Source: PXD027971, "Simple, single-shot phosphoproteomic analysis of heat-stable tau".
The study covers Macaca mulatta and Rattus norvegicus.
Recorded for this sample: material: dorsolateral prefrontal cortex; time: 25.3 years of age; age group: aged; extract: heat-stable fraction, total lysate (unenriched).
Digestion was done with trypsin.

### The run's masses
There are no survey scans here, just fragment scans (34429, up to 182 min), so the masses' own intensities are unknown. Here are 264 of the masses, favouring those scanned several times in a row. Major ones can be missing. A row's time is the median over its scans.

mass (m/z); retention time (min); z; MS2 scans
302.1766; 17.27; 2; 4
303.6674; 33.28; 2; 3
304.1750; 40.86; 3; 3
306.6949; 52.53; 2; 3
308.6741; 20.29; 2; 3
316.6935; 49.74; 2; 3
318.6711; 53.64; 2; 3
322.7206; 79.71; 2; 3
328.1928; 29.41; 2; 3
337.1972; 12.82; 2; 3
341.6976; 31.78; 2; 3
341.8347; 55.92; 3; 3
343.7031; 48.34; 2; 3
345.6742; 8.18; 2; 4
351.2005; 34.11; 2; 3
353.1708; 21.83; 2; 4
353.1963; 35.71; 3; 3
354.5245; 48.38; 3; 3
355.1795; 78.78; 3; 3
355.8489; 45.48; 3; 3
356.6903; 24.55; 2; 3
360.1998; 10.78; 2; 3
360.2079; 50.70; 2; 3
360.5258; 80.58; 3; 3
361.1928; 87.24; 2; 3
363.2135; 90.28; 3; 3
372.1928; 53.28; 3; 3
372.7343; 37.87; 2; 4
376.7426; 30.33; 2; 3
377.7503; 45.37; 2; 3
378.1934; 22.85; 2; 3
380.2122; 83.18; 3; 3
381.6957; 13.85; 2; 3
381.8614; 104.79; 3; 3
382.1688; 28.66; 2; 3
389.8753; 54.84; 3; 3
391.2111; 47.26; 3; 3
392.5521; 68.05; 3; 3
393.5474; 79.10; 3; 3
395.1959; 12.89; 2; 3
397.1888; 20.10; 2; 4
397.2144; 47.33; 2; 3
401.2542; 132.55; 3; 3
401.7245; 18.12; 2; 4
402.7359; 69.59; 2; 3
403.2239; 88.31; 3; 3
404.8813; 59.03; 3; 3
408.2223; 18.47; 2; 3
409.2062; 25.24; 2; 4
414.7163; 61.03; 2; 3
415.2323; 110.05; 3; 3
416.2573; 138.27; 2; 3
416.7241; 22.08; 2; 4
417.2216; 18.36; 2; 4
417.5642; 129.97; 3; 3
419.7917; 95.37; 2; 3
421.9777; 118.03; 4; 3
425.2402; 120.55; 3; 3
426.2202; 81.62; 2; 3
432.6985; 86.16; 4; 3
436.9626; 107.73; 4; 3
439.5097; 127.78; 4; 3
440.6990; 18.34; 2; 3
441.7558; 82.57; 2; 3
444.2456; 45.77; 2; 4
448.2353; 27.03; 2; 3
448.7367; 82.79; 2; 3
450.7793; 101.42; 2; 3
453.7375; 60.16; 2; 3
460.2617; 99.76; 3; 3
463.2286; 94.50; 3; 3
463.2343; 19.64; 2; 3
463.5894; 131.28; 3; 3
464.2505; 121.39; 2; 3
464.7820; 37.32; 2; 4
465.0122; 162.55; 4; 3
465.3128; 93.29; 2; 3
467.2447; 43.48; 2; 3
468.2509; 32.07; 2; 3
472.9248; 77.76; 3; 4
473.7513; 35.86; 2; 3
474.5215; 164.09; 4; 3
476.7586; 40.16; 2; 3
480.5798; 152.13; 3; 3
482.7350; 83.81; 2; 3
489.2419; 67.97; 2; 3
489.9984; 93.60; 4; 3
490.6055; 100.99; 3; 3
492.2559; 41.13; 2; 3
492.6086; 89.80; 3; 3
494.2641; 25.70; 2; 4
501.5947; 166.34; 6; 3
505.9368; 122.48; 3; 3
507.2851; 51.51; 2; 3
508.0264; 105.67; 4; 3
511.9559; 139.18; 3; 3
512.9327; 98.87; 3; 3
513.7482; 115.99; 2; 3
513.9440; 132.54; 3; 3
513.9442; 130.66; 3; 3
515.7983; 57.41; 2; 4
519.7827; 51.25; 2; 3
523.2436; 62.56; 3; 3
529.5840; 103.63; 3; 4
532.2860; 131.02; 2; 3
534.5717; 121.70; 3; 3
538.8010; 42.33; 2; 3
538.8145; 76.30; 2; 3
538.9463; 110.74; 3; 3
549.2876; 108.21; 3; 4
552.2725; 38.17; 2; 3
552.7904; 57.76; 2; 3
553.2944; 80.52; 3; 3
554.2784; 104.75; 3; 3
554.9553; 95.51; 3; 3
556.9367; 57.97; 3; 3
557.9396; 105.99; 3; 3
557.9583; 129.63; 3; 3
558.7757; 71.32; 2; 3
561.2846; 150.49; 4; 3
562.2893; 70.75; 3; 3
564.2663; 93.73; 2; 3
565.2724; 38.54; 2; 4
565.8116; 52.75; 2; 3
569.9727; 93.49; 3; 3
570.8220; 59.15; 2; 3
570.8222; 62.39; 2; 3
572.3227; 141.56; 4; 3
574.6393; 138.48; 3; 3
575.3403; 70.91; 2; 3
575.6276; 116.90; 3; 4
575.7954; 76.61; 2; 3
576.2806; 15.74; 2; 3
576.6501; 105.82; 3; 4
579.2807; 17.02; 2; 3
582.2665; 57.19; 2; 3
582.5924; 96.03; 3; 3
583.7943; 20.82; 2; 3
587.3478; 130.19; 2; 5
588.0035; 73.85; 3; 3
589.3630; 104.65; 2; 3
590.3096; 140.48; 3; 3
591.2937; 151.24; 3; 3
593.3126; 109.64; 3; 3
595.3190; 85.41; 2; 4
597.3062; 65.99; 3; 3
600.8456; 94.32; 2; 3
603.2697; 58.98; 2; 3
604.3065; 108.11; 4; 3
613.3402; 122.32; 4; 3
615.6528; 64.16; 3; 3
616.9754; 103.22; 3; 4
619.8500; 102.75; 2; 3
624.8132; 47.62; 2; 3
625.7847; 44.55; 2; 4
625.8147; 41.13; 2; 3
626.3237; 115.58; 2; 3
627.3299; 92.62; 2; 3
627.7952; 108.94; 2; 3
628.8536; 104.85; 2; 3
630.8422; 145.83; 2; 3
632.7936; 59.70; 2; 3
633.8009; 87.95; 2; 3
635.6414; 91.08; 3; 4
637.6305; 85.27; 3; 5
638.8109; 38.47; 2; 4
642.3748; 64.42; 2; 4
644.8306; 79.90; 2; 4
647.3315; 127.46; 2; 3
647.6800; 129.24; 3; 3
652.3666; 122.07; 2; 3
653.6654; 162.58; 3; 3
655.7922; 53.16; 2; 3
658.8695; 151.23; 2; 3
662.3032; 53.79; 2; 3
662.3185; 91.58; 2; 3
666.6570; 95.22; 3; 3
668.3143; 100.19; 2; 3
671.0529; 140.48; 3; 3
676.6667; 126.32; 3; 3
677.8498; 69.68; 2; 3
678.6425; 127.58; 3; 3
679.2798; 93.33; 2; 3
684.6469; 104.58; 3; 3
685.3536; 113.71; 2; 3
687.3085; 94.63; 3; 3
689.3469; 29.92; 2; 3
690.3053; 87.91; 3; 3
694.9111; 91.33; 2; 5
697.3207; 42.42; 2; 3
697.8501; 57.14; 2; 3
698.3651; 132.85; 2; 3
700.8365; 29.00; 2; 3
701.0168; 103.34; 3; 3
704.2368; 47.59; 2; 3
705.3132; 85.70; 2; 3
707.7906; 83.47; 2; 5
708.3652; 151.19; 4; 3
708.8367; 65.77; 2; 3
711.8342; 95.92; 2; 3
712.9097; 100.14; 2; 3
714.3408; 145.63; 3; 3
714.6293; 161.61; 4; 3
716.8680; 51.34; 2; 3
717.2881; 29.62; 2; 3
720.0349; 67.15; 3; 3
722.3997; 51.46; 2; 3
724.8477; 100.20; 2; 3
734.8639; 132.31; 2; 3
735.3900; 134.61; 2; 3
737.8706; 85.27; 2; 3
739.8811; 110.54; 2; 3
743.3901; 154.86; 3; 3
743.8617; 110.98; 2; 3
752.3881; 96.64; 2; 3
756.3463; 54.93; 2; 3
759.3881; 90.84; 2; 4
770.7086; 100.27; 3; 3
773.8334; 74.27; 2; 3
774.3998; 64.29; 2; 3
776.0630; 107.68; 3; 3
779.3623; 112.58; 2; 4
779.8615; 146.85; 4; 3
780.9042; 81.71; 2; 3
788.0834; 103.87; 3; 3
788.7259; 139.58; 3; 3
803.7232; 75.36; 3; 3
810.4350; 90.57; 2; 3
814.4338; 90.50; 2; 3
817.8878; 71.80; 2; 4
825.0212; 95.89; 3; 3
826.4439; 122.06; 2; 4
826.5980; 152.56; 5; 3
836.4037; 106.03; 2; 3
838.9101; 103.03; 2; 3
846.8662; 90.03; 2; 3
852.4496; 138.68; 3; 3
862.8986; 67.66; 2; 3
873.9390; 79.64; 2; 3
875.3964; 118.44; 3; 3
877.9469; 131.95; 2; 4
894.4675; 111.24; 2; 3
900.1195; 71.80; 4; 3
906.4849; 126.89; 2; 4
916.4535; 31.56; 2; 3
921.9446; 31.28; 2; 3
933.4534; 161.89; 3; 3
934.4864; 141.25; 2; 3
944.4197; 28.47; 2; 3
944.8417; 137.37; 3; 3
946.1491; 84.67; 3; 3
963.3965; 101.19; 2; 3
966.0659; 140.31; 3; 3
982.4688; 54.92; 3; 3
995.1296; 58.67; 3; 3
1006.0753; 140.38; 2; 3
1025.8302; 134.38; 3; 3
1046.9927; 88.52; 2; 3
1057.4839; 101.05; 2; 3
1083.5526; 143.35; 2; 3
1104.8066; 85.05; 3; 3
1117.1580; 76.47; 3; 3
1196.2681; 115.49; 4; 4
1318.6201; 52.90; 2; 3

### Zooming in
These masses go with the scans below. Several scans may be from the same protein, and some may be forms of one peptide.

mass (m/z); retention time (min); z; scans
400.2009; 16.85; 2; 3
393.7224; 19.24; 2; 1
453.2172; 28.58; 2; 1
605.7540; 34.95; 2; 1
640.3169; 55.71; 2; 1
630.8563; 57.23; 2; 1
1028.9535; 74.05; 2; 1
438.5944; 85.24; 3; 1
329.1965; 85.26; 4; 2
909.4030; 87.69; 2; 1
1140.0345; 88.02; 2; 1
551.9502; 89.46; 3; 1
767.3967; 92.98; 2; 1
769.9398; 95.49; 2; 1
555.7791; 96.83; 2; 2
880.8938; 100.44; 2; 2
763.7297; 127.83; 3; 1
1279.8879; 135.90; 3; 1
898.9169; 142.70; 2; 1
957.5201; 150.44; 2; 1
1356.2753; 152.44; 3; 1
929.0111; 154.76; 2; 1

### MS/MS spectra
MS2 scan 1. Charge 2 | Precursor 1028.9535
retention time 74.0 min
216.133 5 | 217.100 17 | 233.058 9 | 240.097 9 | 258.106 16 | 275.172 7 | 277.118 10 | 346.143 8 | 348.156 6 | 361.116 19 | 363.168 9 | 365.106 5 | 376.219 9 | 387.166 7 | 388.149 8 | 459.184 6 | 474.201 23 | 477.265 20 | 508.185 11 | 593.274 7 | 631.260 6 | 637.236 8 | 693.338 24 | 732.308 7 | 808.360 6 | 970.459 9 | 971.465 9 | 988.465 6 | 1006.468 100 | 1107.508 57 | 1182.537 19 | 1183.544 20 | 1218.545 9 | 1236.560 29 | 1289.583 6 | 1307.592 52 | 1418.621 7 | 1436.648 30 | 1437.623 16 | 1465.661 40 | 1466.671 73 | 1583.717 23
Peak labels:
y2: 275.172
y3: 376.219
y4: 477.265
y6: 693.338
y7: 808.360
y9: 1006.468
y10: 1107.508
y11: 1236.560
y12: 1307.592
y13: 1436.648
y14: 1583.717
b2: 217.100
b3: 346.143
b4: 474.201
y9-H2O: 988.465
y11-H2O: 1218.545
y12-H2O: 1289.583
y13-H2O: 1418.621
b6-H2O: 732.308
internal CE: 233.058
internal EQ-H2O: 240.097
internal EQ: 258.106
internal FE: 277.118
internal FEA: 348.156
internal CEQ: 361.116
internal CEQF: 508.185
internal PTDSET: 631.260
Putative peptide: ICEQFEAETPTDSETTQK, probability 99%

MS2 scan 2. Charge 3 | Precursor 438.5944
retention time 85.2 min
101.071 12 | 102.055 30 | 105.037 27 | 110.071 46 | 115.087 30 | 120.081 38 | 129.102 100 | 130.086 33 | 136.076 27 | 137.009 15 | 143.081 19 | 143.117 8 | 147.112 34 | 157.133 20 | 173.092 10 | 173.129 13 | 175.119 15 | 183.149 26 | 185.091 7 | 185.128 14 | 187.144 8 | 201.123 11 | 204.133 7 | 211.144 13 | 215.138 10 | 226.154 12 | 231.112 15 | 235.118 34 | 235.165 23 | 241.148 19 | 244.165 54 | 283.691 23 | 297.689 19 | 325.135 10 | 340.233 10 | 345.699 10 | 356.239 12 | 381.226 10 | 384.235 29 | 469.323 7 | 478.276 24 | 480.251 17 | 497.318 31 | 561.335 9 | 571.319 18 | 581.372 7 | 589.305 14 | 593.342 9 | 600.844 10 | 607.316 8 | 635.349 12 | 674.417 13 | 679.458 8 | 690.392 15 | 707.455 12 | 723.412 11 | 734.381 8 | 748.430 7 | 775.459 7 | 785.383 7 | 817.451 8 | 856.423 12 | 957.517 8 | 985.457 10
Peak labels:
y1: 147.112
y2: 244.165
y3: 381.226
y4: 478.276
y5: 607.316
y7: 817.451
y10++: 600.844
b3: 384.235
b4: 497.318
b5++: 297.689
b6: 707.455
y1-H2O: 129.102
y1-NH3: 130.086
y2-H2O: 226.154
y5-H2O: 589.305
a3: 356.239
a4: 469.323
a6: 679.458
imm. E: 102.055
imm. H: 110.071
Putative peptide: LNRIPIEPHPK, probability 99%

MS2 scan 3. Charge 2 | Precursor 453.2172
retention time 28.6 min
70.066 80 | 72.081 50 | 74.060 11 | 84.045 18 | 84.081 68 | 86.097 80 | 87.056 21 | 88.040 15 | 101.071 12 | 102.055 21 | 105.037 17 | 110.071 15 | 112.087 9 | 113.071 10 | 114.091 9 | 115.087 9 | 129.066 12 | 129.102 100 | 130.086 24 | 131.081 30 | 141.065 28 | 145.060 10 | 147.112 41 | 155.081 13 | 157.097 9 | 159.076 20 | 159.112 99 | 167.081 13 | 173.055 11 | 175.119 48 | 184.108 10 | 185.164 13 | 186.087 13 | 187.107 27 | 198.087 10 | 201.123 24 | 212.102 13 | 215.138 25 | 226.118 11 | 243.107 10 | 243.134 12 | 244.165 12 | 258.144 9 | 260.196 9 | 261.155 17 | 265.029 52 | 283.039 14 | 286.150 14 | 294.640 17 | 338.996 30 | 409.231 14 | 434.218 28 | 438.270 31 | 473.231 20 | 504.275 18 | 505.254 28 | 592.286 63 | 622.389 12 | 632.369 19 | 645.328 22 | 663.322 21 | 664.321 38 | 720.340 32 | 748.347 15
Peak labels:
y1: 175.119
y4: 434.218
y5: 505.254
y6: 592.286
y7: 663.322
y8: 720.340
b3: 186.087
b4: 243.107
a2: 87.056
imm. V: 72.081
imm. R-NH3: 112.087
Putative peptide: GGAGASAGVCR, probability 99%

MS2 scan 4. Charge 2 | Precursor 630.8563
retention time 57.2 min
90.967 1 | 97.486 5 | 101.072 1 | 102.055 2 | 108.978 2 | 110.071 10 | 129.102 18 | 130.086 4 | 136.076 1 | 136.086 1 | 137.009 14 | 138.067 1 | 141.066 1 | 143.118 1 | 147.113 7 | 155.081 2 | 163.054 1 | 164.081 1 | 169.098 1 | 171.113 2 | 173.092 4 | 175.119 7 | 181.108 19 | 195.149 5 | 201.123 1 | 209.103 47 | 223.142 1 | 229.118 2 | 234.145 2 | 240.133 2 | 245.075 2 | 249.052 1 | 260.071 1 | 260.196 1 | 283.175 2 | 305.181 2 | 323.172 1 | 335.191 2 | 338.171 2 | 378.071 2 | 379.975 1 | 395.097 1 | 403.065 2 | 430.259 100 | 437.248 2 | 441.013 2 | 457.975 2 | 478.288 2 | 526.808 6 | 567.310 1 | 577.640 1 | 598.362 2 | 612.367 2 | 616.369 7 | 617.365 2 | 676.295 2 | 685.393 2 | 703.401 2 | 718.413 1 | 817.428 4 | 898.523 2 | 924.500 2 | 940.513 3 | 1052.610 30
Peak labels:
y1: 147.113
y3: 335.191
y6: 616.369
y9: 898.523
y10++: 478.288
y11: 1052.610
y11++: 526.808
b2: 209.103
b7++: 323.172
y1-H2O: 129.102
y1-NH3: 130.086
y4-H2O: 430.259
y6-H2O: 598.362
a2: 181.108
internal PG: 155.081
internal AP: 169.098
internal LS: 201.123
internal PGK: 283.175
internal PGPGK: 437.248
imm. H: 110.071
Putative peptide: HAPGPGKPALSTK, probability 99%

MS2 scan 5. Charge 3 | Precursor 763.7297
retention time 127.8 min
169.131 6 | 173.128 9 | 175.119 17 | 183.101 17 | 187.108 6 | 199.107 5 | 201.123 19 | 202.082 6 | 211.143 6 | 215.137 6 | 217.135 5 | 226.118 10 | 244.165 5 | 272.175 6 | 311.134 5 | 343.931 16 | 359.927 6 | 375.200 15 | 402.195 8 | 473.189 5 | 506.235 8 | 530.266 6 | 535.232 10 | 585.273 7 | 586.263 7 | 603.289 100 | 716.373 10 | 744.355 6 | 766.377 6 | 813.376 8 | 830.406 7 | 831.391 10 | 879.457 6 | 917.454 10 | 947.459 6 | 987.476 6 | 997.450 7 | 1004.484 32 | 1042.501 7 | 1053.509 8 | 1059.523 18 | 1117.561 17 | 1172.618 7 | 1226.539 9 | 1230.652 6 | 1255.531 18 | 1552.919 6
Peak labels:
y3: 375.200
y4: 506.235
y5: 603.289
y6: 716.373
y7: 830.406
y8: 917.454
y9: 1004.484
y10: 1117.561
y11: 1230.652
b2: 201.123
b4: 402.195
b11: 1059.523
b12: 1172.618
y5-NH3: 586.263
y7-NH3: 813.376
y9-NH3: 987.476
b8-H2O: 744.355
b9-H2O: 831.391
b11-NH3: 1042.501
a2: 173.128
internal SV: 187.108
internal SN: 202.082
internal PL: 211.143
Putative peptide: LSNSSSSVSPLILSSNLPMNNK, probability 99%

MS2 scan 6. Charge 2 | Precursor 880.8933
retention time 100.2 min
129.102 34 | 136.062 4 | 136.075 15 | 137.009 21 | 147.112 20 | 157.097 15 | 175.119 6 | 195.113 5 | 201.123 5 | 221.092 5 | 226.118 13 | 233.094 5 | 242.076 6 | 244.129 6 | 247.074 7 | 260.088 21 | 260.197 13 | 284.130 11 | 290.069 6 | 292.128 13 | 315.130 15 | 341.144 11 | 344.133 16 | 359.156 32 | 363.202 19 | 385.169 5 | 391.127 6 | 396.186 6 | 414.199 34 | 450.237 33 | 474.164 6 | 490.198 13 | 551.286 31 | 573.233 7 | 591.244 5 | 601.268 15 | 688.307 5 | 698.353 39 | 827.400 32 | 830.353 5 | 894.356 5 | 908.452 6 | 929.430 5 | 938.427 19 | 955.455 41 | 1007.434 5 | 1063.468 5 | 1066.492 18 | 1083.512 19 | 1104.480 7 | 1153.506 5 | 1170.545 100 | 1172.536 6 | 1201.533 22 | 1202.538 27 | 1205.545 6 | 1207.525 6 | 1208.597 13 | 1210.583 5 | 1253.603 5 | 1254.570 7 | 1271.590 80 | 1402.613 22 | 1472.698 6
Peak labels:
y1: 147.112
y2: 260.197
y3: 363.202
y4: 450.237
y5: 551.286
y6: 698.353
y7: 827.400
y8: 955.455
y9: 1083.512
y10: 1170.545
y11: 1271.590
b2: 157.097
b3: 244.129
b4: 359.156
b5: 490.198
b6: 591.244
y8-NH3: 938.427
y9-NH3: 1066.492
y11-NH3: 1254.570
b3-H2O: 226.118
b4-H2O: 341.144
b6-H2O: 573.233
a2: 129.102
internal MT: 233.094
internal GSD-H2O: 242.076
internal DM: 247.074
internal GSD: 260.088
internal GSDM: 391.127
Putative peptide: VGSDMTSQQEFTSCLK, probability 99%

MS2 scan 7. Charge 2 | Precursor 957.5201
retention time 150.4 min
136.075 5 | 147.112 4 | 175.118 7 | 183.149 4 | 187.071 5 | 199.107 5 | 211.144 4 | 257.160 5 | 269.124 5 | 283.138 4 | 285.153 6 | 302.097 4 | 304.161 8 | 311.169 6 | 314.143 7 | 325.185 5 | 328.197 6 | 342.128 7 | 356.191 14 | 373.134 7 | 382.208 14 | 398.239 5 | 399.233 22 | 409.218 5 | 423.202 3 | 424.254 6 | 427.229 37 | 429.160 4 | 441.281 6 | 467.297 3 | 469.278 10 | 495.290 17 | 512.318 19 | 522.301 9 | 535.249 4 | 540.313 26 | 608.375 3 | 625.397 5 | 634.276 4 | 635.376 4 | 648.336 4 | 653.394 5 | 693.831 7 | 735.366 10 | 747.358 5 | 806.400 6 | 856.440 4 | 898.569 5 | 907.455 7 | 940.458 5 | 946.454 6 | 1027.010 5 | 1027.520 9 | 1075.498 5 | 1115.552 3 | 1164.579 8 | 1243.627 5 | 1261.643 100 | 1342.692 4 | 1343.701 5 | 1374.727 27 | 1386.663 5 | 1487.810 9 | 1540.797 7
Peak labels:
y1: 147.112
y4: 535.249
y5: 648.336
y6: 735.366
y7: 806.400
y8: 907.455
y11: 1164.579
y12: 1261.643
y13: 1374.727
y14: 1487.810
b5: 314.143
b6: 427.229
b7: 540.313
b8: 653.394
y12-H2O: 1243.627
b6-H2O: 409.218
b7-H2O: 522.301
b8-H2O: 635.376
a6: 399.233
a7: 512.318
a8: 625.397
internal LP-CO: 183.149
internal LP: 211.144
internal GGGL: 285.153
Putative peptide: AAGGGLILPGSLTASLEC[+57.0215]VK, probability 99%

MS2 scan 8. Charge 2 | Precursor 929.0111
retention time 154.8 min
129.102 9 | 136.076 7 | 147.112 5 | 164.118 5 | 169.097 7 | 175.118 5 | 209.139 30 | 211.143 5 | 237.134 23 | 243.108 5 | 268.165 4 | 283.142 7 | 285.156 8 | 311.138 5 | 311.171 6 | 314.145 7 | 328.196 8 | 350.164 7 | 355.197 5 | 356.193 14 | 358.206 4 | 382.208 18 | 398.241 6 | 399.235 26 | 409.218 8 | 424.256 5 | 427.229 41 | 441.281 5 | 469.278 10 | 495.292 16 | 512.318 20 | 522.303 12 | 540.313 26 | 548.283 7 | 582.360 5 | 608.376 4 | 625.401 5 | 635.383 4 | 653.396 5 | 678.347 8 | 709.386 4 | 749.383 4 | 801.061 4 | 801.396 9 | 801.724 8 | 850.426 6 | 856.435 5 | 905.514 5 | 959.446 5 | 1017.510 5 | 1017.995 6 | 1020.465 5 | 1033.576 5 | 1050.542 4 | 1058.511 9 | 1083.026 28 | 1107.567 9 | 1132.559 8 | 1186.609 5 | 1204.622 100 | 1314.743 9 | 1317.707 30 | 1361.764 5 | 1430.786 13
Against scan 7, this peptide measures about 57.02 Da lighter. The peaks in common include that scan's b5, b6, b7, b8 and y1. Shifted by that mass: that scan's y6 to 678.347, y7 to 749.383, y8 to 850.426, y11 to 1107.567, y12 to 1204.622.
Peak labels:
y1: 147.112
y6: 678.347
y7: 749.383
y8: 850.426
y10: 1050.542
y11: 1107.567
y12: 1204.622
y13: 1317.707
y14: 1430.786
b5: 314.145
b6: 427.229
b7: 540.313
b8: 653.396
y1-H2O: 129.102
y12-H2O: 1186.609
b6-H2O: 409.218
b7-H2O: 522.303
b8-H2O: 635.383
b16-H2O: 1361.764
a6: 399.235
a7: 512.318
a8: 625.401
internal LP: 211.143
internal AGGG: 243.108
internal LPG: 268.165
internal GGGL: 285.156
internal LPGS: 355.197
Putative peptide: AAGGGLILPGSLTASLECVK, probability 99%

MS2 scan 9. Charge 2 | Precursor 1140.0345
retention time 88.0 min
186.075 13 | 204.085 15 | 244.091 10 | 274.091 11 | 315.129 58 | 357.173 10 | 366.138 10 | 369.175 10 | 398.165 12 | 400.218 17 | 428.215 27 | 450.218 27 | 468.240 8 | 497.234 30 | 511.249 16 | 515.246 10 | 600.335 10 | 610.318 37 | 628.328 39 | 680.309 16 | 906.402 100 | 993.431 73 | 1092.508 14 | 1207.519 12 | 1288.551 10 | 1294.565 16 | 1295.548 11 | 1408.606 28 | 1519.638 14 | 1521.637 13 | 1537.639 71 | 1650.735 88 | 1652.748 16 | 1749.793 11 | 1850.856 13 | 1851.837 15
Peak labels: nothing assigned
Putative peptide: not identified

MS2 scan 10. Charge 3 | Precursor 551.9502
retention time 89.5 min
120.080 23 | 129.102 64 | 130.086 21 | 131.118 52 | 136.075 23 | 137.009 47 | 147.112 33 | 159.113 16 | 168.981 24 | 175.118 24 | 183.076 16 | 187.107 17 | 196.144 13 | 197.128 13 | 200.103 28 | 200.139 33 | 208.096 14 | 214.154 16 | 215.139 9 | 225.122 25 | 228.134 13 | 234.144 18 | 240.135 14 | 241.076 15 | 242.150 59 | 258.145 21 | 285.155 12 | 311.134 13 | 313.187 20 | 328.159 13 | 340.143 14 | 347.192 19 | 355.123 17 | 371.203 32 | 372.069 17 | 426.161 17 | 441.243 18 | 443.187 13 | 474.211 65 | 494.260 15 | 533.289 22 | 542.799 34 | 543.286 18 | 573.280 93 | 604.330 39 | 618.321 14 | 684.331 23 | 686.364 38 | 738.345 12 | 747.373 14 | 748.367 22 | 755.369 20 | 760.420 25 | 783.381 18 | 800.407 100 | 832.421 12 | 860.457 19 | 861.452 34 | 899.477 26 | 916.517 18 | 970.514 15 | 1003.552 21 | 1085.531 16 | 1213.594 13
Peak labels:
y1: 147.112
y2: 234.144
y3: 371.203
y4: 474.211
y5: 573.280
y6: 686.364
y7: 800.407
y8: 899.477
y9: 970.514
y10: 1085.531
y11: 1213.594
b2: 242.150
b3: 313.187
b4: 441.243
b6: 684.331
b7: 755.369
y1-H2O: 129.102
y1-NH3: 130.086
y7-NH3: 783.381
b2-NH3: 225.122
b7-NH3: 738.345
a2: 214.154
internal QA: 200.103
internal NI-CO: 200.139
internal NI: 228.134
internal CH: 241.076
internal AVN: 285.155
internal QAQ: 328.159
internal VCH: 340.143
internal AQQD: 443.187
Putative peptide: LQAQQDAVNIVCHSK, probability 99%

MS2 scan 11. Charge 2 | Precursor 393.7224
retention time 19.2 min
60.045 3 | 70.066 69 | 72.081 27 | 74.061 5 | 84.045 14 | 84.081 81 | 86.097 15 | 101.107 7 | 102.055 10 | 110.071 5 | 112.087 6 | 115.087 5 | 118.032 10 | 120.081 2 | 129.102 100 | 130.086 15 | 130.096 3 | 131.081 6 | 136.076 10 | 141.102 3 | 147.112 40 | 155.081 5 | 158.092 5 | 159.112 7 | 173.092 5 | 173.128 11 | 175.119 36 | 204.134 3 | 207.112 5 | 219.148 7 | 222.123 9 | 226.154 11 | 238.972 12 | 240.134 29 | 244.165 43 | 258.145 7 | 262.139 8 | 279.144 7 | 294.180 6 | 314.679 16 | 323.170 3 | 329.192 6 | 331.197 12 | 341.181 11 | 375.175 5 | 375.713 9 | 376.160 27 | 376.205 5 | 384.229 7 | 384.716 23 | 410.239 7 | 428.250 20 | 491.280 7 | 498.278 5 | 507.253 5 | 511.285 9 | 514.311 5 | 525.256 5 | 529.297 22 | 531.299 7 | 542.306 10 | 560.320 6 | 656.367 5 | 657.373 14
Peak labels:
y1: 147.112
y2: 244.165
y3: 331.197
y4: 428.250
y5: 529.297
b2: 258.145
y1-H2O: 129.102
y1-NH3: 130.086
y2-H2O: 226.154
y4-H2O: 410.239
y5-H2O: 511.285
b2-H2O: 240.134
b3-H2O: 341.181
a1: 102.055
p-H2O++: 384.716
imm. S: 60.045
imm. P: 70.066
imm. T: 74.061
imm. E-H2O: 84.045
imm. K-NH3: 84.081
imm. K: 101.107
Putative peptide: EKTPSPK, probability 99%

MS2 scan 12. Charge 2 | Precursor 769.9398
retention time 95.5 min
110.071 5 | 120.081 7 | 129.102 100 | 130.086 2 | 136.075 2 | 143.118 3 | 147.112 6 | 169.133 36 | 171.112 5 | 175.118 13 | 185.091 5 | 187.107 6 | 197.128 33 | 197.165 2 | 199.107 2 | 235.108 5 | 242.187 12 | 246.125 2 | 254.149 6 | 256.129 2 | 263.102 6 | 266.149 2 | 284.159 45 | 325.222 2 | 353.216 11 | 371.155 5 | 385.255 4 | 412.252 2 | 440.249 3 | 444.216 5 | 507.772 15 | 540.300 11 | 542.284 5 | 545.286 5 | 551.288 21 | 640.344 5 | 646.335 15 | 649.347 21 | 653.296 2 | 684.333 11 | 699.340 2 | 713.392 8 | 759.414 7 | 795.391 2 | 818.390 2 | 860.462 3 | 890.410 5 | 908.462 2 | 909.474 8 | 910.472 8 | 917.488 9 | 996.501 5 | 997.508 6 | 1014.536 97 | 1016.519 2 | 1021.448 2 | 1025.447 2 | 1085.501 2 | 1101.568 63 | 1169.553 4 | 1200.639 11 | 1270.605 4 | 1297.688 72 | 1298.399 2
Peak labels:
y1: 175.118
y3: 385.255
y4: 545.286
y5: 646.335
y6: 759.414
y7: 860.462
y8: 917.488
y9: 1014.536
y9++: 507.772
y10: 1101.568
y10++: 551.288
y11: 1200.639
y12: 1297.688
y12++: 649.347
y13++: 713.392
b2: 242.187
y9-NH3: 997.508
y10-H2O++: 542.284
y12-H2O++: 640.344
internal PV-CO: 169.133
internal SP: 185.091
internal VS: 187.107
internal PV: 197.128
internal PGT: 256.129
internal PVS-H2O: 266.149
internal PVS: 284.159
internal KPV: 325.222
internal KPVS: 412.252
Putative peptide: LKPVSPGTITC[+57.0215]PLR, probability 99%

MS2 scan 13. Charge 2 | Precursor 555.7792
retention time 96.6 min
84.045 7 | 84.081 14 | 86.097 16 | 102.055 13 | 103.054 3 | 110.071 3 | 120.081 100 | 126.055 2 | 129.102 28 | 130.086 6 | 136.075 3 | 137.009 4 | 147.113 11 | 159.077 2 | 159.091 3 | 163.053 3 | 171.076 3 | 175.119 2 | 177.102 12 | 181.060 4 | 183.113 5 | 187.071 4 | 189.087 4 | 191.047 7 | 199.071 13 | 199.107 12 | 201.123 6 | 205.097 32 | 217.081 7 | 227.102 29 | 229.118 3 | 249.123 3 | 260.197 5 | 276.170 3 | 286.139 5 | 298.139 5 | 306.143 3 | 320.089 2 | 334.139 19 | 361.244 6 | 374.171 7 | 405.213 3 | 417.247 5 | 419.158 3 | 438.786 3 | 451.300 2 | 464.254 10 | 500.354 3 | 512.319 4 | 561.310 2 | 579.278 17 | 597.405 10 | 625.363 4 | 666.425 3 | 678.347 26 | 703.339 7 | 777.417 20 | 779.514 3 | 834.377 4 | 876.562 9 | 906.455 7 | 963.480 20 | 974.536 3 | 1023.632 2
Peak labels: nothing assigned
Putative peptide: unassigned

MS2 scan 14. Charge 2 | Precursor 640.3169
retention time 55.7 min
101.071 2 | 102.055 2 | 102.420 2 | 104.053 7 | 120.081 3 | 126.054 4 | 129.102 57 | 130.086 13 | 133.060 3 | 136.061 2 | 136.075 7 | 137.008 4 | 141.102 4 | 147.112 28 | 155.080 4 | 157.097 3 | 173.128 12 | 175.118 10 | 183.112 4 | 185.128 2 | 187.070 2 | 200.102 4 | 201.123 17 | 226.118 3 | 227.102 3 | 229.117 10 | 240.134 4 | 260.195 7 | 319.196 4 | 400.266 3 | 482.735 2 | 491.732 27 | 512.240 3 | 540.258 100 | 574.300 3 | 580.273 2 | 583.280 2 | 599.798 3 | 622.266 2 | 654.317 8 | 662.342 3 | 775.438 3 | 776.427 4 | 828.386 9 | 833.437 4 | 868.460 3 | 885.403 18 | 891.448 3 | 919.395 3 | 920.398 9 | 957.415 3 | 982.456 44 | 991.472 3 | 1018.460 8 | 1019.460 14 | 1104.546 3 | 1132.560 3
Peak labels:
y1: 175.118
y4: 512.240
y5: 583.280
y6: 654.317
y8: 828.386
y9: 885.403
y10: 982.456
y10++: 491.732
y11++: 540.258
b2: 201.123
b2-H2O: 183.112
a2: 173.128
internal PG: 155.080
imm. Y: 136.075
Putative peptide: LSPPGSSAASSYR, probability 99%

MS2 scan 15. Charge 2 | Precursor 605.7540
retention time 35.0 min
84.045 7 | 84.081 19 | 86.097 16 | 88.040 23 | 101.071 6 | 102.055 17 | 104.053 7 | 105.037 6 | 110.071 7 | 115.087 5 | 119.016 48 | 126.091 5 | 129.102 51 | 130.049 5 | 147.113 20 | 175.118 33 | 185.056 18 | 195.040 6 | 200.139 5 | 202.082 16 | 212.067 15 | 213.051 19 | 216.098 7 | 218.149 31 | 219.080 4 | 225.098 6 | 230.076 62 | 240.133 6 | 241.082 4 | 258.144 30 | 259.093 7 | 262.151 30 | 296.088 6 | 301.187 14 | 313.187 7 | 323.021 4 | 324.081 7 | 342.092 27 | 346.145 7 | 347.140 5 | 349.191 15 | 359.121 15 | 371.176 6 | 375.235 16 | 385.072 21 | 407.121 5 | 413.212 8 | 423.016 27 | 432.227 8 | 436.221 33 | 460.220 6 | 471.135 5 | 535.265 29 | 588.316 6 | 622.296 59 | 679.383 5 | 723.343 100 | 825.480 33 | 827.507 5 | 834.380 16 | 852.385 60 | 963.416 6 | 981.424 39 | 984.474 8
Peak labels:
y1: 175.118
y2: 262.151
y3: 375.235
y4: 535.265
y5: 622.296
y6: 723.343
y7: 852.385
y8: 981.424
b2: 230.076
b3: 359.121
y7-H2O: 834.380
y8-H2O: 963.416
b2-H2O: 212.067
b2-NH3: 213.051
b3-NH3: 342.092
b4-NH3: 471.135
a1: 88.040
a2: 202.082
internal EE-H2O: 241.082
internal EE: 259.093
imm. E-H2O: 84.045
imm. L/I: 86.097
imm. E: 102.055
Putative peptide: DNEETSC[+57.0215]LSR, probability 99%

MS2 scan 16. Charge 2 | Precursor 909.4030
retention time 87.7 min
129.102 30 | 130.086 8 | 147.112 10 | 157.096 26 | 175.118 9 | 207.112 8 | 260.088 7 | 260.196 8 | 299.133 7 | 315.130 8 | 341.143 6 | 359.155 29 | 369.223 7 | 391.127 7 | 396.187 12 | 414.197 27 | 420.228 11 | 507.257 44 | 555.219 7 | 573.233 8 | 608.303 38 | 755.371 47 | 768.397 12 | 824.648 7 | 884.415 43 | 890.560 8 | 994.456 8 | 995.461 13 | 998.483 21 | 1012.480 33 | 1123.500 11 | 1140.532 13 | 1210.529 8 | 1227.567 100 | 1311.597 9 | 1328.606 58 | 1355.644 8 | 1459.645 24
Compared with scan 6, the neutral mass is about 57.02 Da heavier. The peaks in common include scan 6's b2, b4, y1 and y2. Moved by the same mass: that scan's y3 to 420.228, y4 to 507.257, y5 to 608.303, y6 to 755.371, y7 to 884.415.
Peak labels:
y1: 147.112
y2: 260.196
y3: 420.228
y4: 507.257
y5: 608.303
y6: 755.371
y7: 884.415
y8: 1012.480
y9: 1140.532
y10: 1227.567
y11: 1328.606
y12: 1459.645
b2: 157.096
b4: 359.155
y1-NH3: 130.086
y8-H2O: 994.456
y8-NH3: 995.461
y9-NH3: 1123.500
y11-NH3: 1311.597
b4-H2O: 341.143
b6-H2O: 573.233
a2: 129.102
internal GSD: 260.088
internal GSDM: 391.127
Putative peptide: VGSDMTSQQEFTSC[+57.0215]LK, probability 99%

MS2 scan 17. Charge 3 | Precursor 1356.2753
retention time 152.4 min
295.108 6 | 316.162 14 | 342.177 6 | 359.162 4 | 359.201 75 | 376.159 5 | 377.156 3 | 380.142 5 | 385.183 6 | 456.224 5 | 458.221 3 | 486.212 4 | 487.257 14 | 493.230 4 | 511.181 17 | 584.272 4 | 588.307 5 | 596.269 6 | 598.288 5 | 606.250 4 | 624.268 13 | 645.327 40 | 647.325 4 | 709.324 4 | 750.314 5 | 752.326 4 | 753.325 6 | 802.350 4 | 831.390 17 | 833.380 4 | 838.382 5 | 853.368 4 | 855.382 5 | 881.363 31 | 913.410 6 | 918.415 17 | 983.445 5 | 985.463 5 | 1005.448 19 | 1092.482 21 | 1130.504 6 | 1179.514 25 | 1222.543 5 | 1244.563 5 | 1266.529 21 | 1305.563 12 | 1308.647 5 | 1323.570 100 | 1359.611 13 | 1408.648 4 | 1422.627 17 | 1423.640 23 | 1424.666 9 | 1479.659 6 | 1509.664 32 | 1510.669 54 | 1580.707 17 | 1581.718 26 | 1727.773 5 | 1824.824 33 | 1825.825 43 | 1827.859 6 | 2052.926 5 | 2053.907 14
Peak labels: nothing assigned
Putative peptide: unknown

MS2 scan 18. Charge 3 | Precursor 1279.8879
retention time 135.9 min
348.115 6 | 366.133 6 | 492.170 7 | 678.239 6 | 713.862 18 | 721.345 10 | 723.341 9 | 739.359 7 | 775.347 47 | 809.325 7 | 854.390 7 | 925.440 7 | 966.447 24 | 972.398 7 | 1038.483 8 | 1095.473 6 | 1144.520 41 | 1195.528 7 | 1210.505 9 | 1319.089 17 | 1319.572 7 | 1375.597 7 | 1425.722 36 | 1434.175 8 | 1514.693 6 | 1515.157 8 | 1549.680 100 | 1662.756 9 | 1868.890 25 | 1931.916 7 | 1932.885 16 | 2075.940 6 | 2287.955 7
Peak labels:
y6: 723.341
y9: 1095.473
y10: 1210.505
y14: 1549.680
y14++: 775.347
y15: 1662.756
y18: 1931.916
y18++: 966.447
y20: 2075.940
y20++: 1038.483
y22++: 1144.520
y25++: 1319.089
y28++: 1514.693
b3: 366.133
b8: 809.325
b9: 972.398
b22: 2287.955
b3-H2O: 348.115
b5-H2O: 492.170
b7-H2O: 678.239
Putative peptide: DSYSGDALYDLYADPDGSPATLPGGKDNEETSC[+57.0215]LSR selected as M+1, probability 90%

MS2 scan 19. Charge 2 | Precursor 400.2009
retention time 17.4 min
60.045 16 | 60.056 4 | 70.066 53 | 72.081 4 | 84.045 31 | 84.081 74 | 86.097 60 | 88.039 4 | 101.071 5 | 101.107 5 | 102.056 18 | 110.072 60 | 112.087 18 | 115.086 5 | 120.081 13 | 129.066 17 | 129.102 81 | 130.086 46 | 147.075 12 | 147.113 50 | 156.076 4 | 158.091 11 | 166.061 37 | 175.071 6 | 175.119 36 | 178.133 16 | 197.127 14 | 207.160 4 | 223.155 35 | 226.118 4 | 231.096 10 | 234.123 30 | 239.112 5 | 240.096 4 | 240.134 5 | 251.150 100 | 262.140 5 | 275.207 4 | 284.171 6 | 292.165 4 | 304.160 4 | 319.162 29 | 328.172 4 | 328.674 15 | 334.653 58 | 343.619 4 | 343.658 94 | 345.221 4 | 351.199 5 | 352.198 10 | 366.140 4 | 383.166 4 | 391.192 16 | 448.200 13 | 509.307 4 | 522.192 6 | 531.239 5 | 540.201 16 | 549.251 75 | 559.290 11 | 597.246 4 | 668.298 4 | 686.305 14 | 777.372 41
Peak labels: nothing assigned
Putative peptide: no confident match

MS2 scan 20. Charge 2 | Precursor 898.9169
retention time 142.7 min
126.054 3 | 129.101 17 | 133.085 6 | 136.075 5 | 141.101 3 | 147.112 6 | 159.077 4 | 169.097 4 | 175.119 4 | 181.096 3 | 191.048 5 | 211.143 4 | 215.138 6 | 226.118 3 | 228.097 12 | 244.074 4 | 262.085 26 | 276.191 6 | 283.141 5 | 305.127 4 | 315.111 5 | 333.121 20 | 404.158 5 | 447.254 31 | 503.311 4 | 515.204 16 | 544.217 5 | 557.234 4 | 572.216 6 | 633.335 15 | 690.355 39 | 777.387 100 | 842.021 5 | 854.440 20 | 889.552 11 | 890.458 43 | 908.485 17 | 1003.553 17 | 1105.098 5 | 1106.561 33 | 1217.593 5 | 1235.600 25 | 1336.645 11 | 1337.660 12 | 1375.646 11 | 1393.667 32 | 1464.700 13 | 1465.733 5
Peak labels: nothing assigned
Putative peptide: unassigned

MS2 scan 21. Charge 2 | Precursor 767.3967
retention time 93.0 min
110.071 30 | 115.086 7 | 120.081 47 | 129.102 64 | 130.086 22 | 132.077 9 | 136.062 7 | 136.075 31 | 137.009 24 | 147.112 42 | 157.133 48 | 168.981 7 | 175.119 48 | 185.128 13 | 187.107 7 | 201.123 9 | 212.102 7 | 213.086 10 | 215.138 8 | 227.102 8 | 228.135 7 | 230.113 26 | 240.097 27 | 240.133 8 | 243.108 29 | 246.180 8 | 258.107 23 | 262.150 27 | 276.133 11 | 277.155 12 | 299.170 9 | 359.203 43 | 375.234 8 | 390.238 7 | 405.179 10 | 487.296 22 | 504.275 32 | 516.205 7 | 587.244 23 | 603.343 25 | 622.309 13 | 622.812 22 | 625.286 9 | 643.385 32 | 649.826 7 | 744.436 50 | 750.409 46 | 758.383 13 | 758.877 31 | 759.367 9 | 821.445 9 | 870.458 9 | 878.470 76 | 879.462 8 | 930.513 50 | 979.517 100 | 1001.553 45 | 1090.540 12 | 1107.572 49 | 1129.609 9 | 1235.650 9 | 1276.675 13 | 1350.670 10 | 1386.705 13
Peak labels:
y1: 175.119
y2: 262.150
y3: 359.203
y4: 487.296
y6: 643.385
y7: 744.436
y8: 930.513
y9: 1001.553
y10: 1129.609
y11: 1276.675
b2: 258.107
b3: 405.179
b2-H2O: 240.097
b4-NH3: 516.205
b5-NH3: 587.244
a2: 230.113
p-H2O++: 758.383
p-NH3++: 758.877
imm. F: 120.081
Putative peptide: QEFQAWTGVKPSR, probability 99%

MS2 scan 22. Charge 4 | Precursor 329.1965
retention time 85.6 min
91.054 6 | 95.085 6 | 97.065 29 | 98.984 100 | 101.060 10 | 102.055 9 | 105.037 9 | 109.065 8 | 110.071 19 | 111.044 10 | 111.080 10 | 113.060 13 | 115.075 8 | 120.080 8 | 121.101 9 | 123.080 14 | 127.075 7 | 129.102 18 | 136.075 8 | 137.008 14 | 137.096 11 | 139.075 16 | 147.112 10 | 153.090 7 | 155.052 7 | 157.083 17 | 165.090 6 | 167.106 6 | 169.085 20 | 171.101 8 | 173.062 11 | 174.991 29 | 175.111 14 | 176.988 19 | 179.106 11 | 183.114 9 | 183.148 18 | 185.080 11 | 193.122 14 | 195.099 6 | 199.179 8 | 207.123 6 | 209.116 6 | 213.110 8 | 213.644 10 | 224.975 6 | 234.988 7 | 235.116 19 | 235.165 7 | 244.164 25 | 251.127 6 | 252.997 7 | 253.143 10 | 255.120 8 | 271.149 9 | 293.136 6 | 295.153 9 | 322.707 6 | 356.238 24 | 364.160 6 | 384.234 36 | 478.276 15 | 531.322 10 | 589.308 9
Same neutral mass as scan 2, at another charge and at about the same time. The peaks in common include scan 2's b3, y1, y2 and y4.
Peak labels:
y1: 147.112
y2: 244.164
y4: 478.276
b3: 384.234
y1-H2O: 129.102
y5-H2O: 589.308
y5-H2O++: 295.153
a3: 356.238
imm. E: 102.055
imm. H: 110.071
Putative peptide: LNRIPIEPHPK, probability 90%

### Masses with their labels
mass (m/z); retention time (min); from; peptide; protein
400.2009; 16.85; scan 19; unassigned; -
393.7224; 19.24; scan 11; EKTPSPK; NUCKS1
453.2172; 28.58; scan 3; GGAGASAGVCR; AMER2
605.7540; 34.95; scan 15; DNEETSC[+57.0215]LSR; AMER2
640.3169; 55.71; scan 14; LSPPGSSAASSYR; EMD
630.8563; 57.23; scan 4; HAPGPGKPALSTK; AMER2
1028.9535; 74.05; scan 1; ICEQFEAETPTDSETTQK; PEX19
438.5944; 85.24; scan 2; LNRIPIEPHPK; AMER2
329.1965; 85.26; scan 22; LNRIPIEPHPK; AMER2
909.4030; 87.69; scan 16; VGSDMTSQQEFTSC[+57.0215]LK; PEX19
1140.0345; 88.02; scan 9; unassigned; -
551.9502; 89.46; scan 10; LQAQQDAVNIVCHSK; 26S proteasome non-ATPase regulatory subunit 4 (G7MDK1)
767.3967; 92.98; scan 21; QEFQAWTGVKPSR; MAP6D1
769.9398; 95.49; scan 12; LKPVSPGTITC[+57.0215]PLR; AMER2
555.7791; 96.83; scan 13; unassigned; -
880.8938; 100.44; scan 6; VGSDMTSQQEFTSCLK; PEX19
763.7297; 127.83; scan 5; LSNSSSSVSPLILSSNLPMNNK; C13H2orf49
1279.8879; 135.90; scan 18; DSYSGDALYDLYADPDGSPATLPGGKDNEETSC[+57.0215]LSR selected as M+1; AMER2
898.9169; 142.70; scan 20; unassigned; -
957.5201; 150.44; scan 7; AAGGGLILPGSLTASLEC[+57.0215]VK; AMER2
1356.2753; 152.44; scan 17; unassigned; -
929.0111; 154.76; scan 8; AAGGGLILPGSLTASLECVK; AMER2

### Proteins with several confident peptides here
- Scans 1, 6 and 16: 2 peptides of Peroxisomal biogenesis factor 19 (PEX19, H9ERK8). These scans cover residues 115-130 and 228-245 of its 299 residues.
- Scans 2, 3, 4, 7, 8, 12, 15, 18 and 22: 7 peptides of APC membrane recruitment protein 2 (AMER2, F7HQM9). These scans cover residues 17-27, 217-236, 278-290, 372-382 and 427-476 of its 550 residues.